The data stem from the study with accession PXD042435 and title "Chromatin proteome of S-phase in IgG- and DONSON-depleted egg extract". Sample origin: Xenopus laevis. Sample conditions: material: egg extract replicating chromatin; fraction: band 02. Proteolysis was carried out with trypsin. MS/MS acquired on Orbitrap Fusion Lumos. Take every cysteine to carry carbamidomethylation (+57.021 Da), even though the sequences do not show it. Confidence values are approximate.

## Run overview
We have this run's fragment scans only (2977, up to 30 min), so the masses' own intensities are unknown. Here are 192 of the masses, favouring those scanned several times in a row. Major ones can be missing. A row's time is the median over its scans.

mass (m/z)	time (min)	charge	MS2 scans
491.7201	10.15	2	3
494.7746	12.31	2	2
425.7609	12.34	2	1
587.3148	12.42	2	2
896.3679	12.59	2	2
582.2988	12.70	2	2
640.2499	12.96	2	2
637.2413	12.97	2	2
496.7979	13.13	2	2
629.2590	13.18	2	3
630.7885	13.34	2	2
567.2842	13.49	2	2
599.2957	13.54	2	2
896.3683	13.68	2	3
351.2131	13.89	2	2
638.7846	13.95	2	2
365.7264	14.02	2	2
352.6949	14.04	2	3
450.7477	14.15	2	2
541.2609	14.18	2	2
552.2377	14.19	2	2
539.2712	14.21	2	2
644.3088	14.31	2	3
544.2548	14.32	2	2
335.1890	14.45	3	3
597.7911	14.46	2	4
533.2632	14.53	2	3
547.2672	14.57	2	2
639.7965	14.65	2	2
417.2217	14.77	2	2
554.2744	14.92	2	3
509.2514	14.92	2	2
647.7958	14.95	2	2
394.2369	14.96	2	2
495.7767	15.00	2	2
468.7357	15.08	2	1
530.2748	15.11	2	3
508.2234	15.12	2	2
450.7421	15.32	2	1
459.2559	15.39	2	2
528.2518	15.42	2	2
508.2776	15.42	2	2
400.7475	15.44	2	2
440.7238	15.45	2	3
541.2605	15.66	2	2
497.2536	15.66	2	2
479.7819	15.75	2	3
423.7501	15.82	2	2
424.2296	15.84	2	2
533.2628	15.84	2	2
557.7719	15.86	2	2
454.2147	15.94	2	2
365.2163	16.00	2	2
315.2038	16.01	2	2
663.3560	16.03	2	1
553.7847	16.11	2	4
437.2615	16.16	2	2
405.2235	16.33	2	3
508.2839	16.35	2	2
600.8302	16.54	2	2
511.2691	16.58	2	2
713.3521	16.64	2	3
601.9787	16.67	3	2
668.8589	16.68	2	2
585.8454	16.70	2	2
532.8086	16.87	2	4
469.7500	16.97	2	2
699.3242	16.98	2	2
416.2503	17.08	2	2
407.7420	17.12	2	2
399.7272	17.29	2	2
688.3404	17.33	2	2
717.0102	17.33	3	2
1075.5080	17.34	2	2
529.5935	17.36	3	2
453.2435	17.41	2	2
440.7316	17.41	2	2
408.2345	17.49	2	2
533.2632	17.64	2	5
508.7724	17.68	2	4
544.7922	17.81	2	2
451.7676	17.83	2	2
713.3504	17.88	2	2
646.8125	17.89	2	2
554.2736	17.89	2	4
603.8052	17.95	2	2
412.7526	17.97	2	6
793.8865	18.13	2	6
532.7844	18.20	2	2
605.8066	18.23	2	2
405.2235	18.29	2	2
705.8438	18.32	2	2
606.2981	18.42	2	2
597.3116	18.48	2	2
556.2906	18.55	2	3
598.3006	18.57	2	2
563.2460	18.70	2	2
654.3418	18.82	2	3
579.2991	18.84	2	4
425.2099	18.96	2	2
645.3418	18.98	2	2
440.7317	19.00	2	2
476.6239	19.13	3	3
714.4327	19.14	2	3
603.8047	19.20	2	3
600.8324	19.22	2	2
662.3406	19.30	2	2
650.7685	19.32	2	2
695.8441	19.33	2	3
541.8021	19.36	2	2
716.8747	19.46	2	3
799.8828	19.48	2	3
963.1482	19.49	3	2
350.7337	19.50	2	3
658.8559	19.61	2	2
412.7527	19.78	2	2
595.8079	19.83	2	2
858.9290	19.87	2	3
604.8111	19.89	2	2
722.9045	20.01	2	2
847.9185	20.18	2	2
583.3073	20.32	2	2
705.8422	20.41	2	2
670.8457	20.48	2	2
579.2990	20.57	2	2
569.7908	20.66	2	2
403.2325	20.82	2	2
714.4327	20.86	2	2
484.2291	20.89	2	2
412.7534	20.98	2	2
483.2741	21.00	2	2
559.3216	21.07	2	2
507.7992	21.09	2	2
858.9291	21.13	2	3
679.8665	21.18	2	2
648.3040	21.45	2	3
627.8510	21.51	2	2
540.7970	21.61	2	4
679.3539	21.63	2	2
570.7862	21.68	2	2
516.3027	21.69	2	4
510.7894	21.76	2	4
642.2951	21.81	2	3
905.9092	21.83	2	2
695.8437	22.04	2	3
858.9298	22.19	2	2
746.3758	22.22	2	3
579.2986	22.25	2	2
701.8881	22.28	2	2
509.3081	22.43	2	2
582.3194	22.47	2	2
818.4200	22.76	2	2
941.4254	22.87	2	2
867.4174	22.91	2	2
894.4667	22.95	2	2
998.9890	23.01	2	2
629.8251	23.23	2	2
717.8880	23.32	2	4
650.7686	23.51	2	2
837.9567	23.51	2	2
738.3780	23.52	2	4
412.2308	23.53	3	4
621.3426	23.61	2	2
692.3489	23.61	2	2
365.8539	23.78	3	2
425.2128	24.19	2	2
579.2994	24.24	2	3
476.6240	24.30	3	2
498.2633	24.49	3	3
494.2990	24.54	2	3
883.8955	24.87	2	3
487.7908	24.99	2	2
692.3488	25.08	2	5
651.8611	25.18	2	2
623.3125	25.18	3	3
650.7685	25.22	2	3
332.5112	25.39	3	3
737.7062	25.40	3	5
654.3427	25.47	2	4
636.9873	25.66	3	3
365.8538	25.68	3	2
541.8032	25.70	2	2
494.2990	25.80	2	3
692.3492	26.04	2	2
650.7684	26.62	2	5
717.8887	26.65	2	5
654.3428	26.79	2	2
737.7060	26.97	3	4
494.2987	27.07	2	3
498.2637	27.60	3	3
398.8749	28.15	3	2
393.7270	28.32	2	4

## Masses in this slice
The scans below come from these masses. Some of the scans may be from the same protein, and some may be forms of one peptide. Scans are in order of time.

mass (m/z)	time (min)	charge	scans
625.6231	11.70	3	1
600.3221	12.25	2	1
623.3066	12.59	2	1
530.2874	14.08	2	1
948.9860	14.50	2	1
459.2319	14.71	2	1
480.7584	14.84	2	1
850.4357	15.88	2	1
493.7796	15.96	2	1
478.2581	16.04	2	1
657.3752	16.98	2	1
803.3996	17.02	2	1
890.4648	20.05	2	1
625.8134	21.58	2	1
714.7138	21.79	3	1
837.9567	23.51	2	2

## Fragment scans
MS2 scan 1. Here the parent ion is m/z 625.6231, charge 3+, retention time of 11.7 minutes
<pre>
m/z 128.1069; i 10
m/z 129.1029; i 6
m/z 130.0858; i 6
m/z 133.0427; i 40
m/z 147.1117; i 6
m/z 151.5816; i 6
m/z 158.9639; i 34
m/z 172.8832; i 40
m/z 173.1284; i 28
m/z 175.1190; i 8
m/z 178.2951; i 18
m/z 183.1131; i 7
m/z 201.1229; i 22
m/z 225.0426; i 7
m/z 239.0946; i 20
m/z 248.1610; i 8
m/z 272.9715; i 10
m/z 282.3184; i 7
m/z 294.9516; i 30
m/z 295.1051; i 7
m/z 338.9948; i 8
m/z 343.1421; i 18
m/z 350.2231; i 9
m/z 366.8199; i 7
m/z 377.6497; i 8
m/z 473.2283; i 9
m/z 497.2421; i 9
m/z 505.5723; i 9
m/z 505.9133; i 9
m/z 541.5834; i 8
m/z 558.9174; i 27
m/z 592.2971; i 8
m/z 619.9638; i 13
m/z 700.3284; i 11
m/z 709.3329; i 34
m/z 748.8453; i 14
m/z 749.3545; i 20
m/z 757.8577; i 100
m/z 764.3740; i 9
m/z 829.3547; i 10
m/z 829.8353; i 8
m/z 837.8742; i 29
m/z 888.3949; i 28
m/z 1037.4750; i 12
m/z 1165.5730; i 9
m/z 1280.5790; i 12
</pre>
Annotation: 147.1117 y1 +K | 248.1610 y2 +T | 592.2971 y5 +ENT | 764.3740 y7 +TA | 1037.4750 y10 +GSE | 1165.5730 y11 +K | 1280.5790 y12 +D | 709.3329 y13^2+ +H | 757.8577 y14^2+ +P | 505.5723 y14^3+ | 837.8742 y15^2+ +C | 558.9174 y15^3+ | 888.3949 y16^2+ +T | 201.1229 b2 +VT | 129.1029 y1-H2O | 130.0858 y1-NH3 | 700.3284 y13-H2O^2+ | 748.8453 y14-H2O^2+ | 749.3545 y14-NH3^2+ | 829.3547 y15-NH3^2+ | 183.1131 b2-H2O | 343.1421 b3-H2O | 173.1284 a2 | 133.0427 imm C(cam)
Call: VTCPHDKGSETAENTTK [very strong, 99%]
Protein: LOW QUALITY PROTEIN: E3 SUMO-protein ligase RanBP2 (ranbp2.S, A0A8J0UNV9)

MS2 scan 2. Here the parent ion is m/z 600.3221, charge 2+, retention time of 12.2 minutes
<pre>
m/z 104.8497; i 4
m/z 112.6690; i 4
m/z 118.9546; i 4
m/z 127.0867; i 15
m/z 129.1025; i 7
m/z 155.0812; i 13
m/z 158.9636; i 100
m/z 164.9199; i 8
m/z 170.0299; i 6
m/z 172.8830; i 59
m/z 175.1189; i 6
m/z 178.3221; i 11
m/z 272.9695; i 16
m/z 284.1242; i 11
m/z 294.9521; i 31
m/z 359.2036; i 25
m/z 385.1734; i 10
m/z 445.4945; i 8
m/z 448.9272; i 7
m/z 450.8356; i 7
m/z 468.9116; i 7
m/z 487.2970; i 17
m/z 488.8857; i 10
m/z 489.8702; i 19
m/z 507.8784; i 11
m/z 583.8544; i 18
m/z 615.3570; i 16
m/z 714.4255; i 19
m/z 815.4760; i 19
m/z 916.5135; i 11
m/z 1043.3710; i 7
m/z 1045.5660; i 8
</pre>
Annotation: 175.1189 y1 +R | 359.2036 y3 +PS | 487.2970 y4 +K | 615.3570 y5 +Q | 714.4255 y6 +V | 815.4760 y7 +T | 916.5135 y8 +T | 1045.5660 y9 +E | 155.0812 b2 +GP | 284.1242 b3 +E | 385.1734 b4 +T | 127.0867 a2
Call: GPETTVQKPSR [very strong, 99%]
Protein: LOW QUALITY PROTEIN: E3 SUMO-protein ligase RanBP2 (ranbp2.S, A0A8J0UNV9)

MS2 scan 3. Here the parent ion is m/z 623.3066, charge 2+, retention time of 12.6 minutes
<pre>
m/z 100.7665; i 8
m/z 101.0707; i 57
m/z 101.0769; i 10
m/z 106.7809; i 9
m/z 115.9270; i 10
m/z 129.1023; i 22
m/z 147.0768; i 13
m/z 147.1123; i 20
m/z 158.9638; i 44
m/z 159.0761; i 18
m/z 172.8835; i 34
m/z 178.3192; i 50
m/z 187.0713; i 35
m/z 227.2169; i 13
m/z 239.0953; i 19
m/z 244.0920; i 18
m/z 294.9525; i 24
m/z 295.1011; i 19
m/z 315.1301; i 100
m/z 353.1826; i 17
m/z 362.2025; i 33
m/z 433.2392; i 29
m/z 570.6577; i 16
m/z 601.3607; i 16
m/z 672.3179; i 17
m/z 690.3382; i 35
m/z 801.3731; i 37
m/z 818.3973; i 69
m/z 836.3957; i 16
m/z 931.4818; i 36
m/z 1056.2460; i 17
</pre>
Annotation: 147.1123 y1 +K | 362.2025 y3 +SQ | 433.2392 y4 +A | 690.3382 y6 +EQ | 818.3973 y7 +Q | 931.4818 y8 +L | 187.0713 b2 +AD | 315.1301 b3 +Q | 129.1023 y1-H2O | 801.3731 y7-NH3 | 159.0761 a2 | 244.0920 int. DQ | 101.0707 imm Q
Call: ADQLQEQASQK [very strong, 99%]
Protein: Nucleoprotein TPR (tpr, Q5EE04)

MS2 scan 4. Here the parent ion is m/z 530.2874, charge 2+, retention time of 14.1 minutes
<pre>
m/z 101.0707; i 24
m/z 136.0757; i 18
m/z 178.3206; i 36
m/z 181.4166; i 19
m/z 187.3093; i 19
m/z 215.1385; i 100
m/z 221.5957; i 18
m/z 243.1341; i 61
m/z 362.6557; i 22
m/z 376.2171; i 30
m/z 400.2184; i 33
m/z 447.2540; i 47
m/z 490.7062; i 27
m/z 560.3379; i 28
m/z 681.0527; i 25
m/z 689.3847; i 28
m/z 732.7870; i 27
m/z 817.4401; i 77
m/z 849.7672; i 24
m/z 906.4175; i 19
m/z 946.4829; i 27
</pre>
Annotation: 376.2171 y3 +QTK | 447.2540 y4 +A | 560.3379 y5 +L | 689.3847 y6 +E | 817.4401 y7 +Q | 946.4829 y8 +E | 243.1341 b2 +LE | 400.2184 y7-H2O^2+ | 215.1385 a2 | 101.0707 imm Q
Call: LEQELAQTK [very strong, 99%]
Protein: Nucleoprotein TPR (tpr, Q5EE04)

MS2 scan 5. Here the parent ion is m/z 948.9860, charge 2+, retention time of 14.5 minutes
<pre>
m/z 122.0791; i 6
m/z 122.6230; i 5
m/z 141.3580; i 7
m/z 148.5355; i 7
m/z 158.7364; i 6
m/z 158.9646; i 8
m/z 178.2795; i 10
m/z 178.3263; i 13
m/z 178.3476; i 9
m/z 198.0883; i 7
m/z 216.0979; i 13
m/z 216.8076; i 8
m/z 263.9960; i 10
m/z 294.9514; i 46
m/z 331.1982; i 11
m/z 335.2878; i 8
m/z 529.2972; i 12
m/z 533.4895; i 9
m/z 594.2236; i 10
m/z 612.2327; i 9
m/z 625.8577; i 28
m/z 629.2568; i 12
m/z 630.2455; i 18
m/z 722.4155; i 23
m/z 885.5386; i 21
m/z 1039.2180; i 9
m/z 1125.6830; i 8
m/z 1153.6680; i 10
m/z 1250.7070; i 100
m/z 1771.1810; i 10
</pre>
Annotation: 331.1982 y3 +PSK | 529.2972 y5 +PT | 1250.7070 y12 | 625.8577 y12^2+ | 216.0979 b3 +GSA | 198.0883 b3-H2O | 629.2568 b7-H2O
Call: GSANTSEPPTANIKPTPSK [strong, 90%]
Protein: Nucleoprotein TPR (tpr, Q5EE04)

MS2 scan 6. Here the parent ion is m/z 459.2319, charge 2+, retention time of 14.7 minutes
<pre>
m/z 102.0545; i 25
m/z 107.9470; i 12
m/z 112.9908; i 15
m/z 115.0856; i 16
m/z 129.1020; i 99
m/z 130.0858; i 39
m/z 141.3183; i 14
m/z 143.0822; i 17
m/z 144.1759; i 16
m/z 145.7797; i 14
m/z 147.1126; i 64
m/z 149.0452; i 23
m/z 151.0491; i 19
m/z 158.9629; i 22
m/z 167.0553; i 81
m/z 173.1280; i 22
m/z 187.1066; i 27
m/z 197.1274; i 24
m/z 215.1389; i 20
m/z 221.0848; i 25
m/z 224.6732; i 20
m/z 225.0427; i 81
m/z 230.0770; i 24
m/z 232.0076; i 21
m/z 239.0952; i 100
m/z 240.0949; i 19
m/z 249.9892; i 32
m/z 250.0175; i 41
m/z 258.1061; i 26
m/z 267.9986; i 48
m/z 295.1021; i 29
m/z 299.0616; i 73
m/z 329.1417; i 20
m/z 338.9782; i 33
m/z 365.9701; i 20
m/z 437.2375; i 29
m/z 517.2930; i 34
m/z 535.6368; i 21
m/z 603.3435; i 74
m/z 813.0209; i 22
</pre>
Annotation: no ion series assigned
Call: no peptide assigned

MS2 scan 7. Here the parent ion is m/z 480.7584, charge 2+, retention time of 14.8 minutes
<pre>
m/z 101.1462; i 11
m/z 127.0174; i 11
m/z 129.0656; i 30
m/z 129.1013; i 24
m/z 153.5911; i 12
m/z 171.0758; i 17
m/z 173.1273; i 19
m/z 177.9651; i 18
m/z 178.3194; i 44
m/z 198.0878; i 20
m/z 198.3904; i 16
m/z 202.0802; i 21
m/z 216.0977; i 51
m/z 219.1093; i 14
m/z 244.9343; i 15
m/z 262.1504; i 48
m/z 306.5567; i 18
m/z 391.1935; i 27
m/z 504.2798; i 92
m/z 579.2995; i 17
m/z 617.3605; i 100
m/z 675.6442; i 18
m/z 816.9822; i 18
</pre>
Annotation: 262.1504 y2 +SR | 391.1935 y3 +E | 504.2798 y4 +L | 617.3605 y5 +L | 129.0656 b2 +AG | 216.0977 b3 +S | 198.0878 b3-H2O
Call: AGSQLLESR [very strong, 99%]
Protein: Nucleoprotein TPR (tpr, Q5EE04)

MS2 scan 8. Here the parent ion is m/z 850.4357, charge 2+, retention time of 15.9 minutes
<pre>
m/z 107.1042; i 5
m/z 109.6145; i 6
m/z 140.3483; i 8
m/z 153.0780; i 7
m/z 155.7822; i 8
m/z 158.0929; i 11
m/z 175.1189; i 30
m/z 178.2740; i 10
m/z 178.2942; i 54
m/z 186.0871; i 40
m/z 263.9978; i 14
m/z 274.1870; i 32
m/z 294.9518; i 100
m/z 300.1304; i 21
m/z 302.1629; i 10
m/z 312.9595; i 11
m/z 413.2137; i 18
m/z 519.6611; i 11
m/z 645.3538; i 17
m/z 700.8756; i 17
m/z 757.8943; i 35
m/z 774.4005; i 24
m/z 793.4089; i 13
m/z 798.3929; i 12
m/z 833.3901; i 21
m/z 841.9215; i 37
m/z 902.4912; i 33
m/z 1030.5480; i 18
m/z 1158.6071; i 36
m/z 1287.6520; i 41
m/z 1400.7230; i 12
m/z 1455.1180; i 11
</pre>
Annotation: 175.1189 y1 +R | 274.1870 y2 +V | 645.3538 y5 +ELE | 774.4005 y6 +E | 902.4912 y7 +K | 1030.5480 y8 +Q | 1158.6071 y9 +Q | 1287.6520 y10 +E | 1400.7230 y11 +L | 700.8756 y11^2+ | 757.8943 y12^2+ +N | 793.4089 y13^2+ +A | 186.0871 b2 +NA | 300.1304 b3 +N | 413.2137 b4 +L | 158.0929 a2 | 841.9215 precursor-NH3^2+
Call: NANLEQQKEELEVR [very strong, 99%]
Protein: Nucleoprotein TPR (tpr, Q5EE04)

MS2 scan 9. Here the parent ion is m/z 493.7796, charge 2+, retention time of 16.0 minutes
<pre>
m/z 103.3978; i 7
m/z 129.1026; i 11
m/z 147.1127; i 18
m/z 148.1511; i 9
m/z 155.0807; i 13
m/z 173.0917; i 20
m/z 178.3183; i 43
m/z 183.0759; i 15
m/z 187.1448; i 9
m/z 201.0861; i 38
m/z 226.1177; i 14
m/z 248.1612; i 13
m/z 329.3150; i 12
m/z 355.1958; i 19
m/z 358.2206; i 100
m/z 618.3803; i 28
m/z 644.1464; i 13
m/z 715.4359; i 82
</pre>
Annotation: 147.1127 y1 +K | 248.1612 y2 +T | 618.3803 y6 | 715.4359 y7 +P | 358.2206 y7^2+ | 201.0861 b2 +EA | 129.1026 y1-H2O | 183.0759 b2-H2O | 173.0917 a2 | 155.0807 int. PG | 226.1177 int. APG | 355.1958 int. PGSI
Call: EAAPGSIITK [very strong, 99%]
Protein: Protein ELYS (XELAEV_18029035mg, A0A974CRE8)

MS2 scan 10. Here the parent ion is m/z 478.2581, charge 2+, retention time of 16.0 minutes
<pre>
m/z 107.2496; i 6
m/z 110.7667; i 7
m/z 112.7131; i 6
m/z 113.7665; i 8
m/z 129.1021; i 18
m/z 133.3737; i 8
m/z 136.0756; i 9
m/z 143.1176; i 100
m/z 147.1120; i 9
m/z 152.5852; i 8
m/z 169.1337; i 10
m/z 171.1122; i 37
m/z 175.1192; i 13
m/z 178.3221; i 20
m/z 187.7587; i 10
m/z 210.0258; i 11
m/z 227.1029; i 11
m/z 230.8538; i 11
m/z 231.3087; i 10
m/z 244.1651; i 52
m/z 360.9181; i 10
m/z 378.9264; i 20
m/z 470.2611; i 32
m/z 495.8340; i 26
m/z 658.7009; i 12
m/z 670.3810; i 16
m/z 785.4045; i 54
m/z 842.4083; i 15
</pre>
Annotation: 147.1120 y1 +K | 244.1651 y2 +P | 470.2611 y4 +PE | 670.3810 y6 +SL | 785.4045 y7 +D | 171.1122 b2 +AV | 129.1021 y1-H2O | 143.1176 a2 | 227.1029 int. PE
Call: AVDSLPEPK [very strong, 99%]
Protein: BAT2 N-terminal domain-containing protein (XELAEV_18025442mg, A0A974HLV1)

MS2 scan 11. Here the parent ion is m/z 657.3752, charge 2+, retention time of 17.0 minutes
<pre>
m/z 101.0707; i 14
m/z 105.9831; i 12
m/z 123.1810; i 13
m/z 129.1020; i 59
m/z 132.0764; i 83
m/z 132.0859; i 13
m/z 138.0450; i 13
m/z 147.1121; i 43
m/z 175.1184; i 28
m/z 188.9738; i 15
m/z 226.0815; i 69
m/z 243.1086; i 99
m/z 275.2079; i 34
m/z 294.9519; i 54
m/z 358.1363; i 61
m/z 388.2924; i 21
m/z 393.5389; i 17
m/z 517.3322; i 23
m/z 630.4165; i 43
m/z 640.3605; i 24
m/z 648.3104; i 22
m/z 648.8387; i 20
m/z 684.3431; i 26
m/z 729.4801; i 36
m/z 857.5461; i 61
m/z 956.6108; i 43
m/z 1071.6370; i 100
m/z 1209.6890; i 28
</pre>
Annotation: 147.1121 y1 +K | 275.2079 y2 +K | 388.2924 y3 +L | 517.3322 y4 +E | 630.4165 y5 +L | 729.4801 y6 +V | 857.5461 y7 +Q | 956.6108 y8 +V | 1071.6370 y9 +D | 243.1086 b2 +NQ | 358.1363 b3 +D | 129.1020 y1-H2O | 226.0815 b2-NH3 | 101.0707 imm Q
Call: NQDVQVLELKK [very strong, 99%]
Protein: Nucleoprotein TPR (tpr, Q5EE04)

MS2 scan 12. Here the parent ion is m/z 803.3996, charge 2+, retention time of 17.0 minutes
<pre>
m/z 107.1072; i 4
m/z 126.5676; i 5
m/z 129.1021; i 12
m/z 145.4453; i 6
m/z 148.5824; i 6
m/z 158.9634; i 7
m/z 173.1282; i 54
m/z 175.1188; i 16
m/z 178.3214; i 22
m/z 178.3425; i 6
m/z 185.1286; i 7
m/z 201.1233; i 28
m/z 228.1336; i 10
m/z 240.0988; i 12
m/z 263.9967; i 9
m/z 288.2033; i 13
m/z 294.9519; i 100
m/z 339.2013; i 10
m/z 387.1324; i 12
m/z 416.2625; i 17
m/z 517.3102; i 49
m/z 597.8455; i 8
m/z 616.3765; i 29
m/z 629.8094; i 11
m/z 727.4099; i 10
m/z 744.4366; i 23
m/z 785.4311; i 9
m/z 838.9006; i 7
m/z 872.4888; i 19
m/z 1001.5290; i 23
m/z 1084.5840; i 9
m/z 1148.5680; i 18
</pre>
Annotation: 175.1188 y1 +R | 288.2033 y2 +L | 416.2625 y3 +Q | 517.3102 y4 +T | 616.3765 y5 +V | 744.4366 y6 +Q | 872.4888 y7 +Q | 1001.5290 y8 +E | 1148.5680 y9 +M[+15.9949] | 201.1233 b2 +TV | 727.4099 y6-NH3 | 629.8094 y10-H2O^2+ | 173.1282 a2 | 228.1336 int. QV
Call: TVEQM[+15.9949]EQQVTQLR [very strong, 99%]
Protein: Nucleoprotein TPR (tpr, Q5EE04)

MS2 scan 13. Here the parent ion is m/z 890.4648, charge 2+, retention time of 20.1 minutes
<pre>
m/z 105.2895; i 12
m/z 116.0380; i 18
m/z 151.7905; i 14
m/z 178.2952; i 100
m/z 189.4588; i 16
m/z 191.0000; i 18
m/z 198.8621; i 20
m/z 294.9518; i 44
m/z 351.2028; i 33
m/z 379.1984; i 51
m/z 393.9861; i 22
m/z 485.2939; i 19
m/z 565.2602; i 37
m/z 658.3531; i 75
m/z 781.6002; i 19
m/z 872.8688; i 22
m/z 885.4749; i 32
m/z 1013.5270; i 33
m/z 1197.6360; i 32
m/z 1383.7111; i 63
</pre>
Annotation: 658.3531 y6 | 885.4749 y8 +VQ | 1013.5270 y9 +Q | 1197.6360 y11 +AL | 1383.7111 y13 +GE | 379.1984 b4-H2O | 565.2602 b6-H2O
Call: EPAVGEALQVQPSTPTR [strong, 90%]
Protein: Protein ELYS (XELAEV_18029035mg, A0A974CRE8)

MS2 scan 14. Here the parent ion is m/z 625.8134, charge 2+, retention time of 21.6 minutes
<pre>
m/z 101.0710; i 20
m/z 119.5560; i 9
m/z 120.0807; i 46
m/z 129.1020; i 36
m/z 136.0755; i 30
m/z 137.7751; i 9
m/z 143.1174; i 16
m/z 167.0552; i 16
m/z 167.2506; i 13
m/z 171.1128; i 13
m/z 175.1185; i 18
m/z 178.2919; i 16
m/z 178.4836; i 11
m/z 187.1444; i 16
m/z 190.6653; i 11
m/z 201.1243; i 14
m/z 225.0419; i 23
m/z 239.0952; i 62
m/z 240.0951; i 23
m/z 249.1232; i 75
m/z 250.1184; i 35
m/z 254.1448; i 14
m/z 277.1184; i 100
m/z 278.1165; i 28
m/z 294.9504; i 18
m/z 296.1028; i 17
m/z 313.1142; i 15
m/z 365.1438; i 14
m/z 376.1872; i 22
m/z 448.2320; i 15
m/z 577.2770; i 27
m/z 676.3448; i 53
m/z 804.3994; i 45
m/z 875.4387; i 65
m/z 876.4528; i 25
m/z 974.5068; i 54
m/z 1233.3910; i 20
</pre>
Annotation: 175.1185 y1 +R | 448.2320 y3 +CL | 577.2770 y4 +E | 676.3448 y5 +V | 804.3994 y6 +Q | 875.4387 y7 +A | 974.5068 y8 +V | 277.1184 b2 +FE | 376.1872 b3 +V | 249.1232 a2 | 143.1174 int. VA-CO | 171.1128 int. VA | 101.0710 imm Q | 120.0807 imm F
Call: FEVAQVECLR [very strong, 99%]
Protein: Nucleoprotein TPR (tpr, Q5EE04)

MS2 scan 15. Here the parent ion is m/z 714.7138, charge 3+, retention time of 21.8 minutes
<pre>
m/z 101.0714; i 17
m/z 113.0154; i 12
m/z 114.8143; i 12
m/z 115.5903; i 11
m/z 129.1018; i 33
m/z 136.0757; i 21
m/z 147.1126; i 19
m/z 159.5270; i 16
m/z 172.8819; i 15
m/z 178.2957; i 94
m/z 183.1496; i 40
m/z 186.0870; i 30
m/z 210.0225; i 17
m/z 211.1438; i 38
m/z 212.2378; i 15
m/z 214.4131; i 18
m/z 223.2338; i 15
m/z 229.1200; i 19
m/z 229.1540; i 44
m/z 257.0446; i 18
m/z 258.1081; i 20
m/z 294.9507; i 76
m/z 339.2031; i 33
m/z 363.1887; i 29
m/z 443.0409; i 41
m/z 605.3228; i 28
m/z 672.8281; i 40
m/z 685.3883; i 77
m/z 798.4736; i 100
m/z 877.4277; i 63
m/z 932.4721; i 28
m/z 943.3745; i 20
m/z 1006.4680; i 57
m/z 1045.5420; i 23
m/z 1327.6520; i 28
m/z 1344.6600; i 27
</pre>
Annotation: 147.1126 y1 +K | 363.1887 y3 +SE | 605.3228 y5 +EL | 877.4277 y8 +SNA | 1006.4680 y9 +E | 1344.6600 y12 +PLQ | 672.8281 y12^2+ | 685.3883 b6 | 798.4736 b7 +L | 129.1018 y1-H2O | 1327.6520 y12-NH3 | 339.2031 int. PLQ | 101.0714 imm Q
Call: KLESNILPLQESNAELSEK [strong, 90%]
Protein: Nucleoprotein TPR (tpr, Q5EE04)

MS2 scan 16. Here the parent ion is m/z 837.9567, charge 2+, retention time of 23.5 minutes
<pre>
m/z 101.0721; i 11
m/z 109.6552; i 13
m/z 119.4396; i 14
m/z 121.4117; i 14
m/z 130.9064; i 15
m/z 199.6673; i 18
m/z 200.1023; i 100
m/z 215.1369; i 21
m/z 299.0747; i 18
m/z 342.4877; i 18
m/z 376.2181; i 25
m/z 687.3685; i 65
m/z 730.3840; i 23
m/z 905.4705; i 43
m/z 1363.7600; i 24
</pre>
Annotation: 376.2181 y3 +TQK | 687.3685 y6 +PDV | 905.4705 y8 +AF | 200.1023 b2 +AQ | 215.1369 int. IT | 101.0721 imm Q
Call: AQITGSLVAFPDVTQK [strong, 90%]
Protein: Protein ELYS (XELAEV_18029035mg, A0A974CRE8)

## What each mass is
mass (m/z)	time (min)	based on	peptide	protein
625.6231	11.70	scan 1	VTCPHDKGSETAENTTK	ranbp2.S
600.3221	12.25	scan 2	GPETTVQKPSR	ranbp2.S
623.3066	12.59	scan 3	ADQLQEQASQK	tpr
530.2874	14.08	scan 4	LEQELAQTK	tpr
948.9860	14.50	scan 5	GSANTSEPPTANIKPTPSK	tpr
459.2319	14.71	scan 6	unassigned	-
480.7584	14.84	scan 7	AGSQLLESR	tpr
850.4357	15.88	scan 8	NANLEQQKEELEVR	tpr
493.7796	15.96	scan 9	EAAPGSIITK	Protein ELYS (A0A974CRE8)
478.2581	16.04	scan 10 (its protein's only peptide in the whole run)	AVDSLPEPK	BAT2 N-terminal domain-containing protein (A0A974HLV1) (rests on one peptide)
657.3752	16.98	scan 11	NQDVQVLELKK	tpr
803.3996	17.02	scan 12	TVEQM[+15.9949]EQQVTQLR	tpr
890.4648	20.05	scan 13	EPAVGEALQVQPSTPTR	Protein ELYS (A0A974CRE8)
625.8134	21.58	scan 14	FEVAQVECLR	tpr
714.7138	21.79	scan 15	KLESNILPLQESNAELSEK	tpr
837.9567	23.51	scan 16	AQITGSLVAFPDVTQK	Protein ELYS (A0A974CRE8)

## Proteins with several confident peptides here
- Scans 1 and 2: 2 peptides of LOW QUALITY PROTEIN: E3 SUMO-protein ligase RanBP2 (ranbp2.S, A0A8J0UNV9). These scans cover residues 1736-1752 and 2391-2401 of its 2847 residues.
- Scans 3, 4, 5, 7, 8, 11, 12, 14 and 15: 9 peptides of Nucleoprotein TPR (tpr, Q5EE04). These scans cover residues 518-526, 542-552, 700-712, 795-803, 886-895, 971-989, 1136-1146, 1257-1270 and 1327-1345 of its 1997 residues.
- Scans 9, 13 and 16: 3 peptides of Protein ELYS (XELAEV_18029035mg, A0A974CRE8). These scans cover residues 6-21, 1032-1041 and 1796-1812 of its 2201 residues.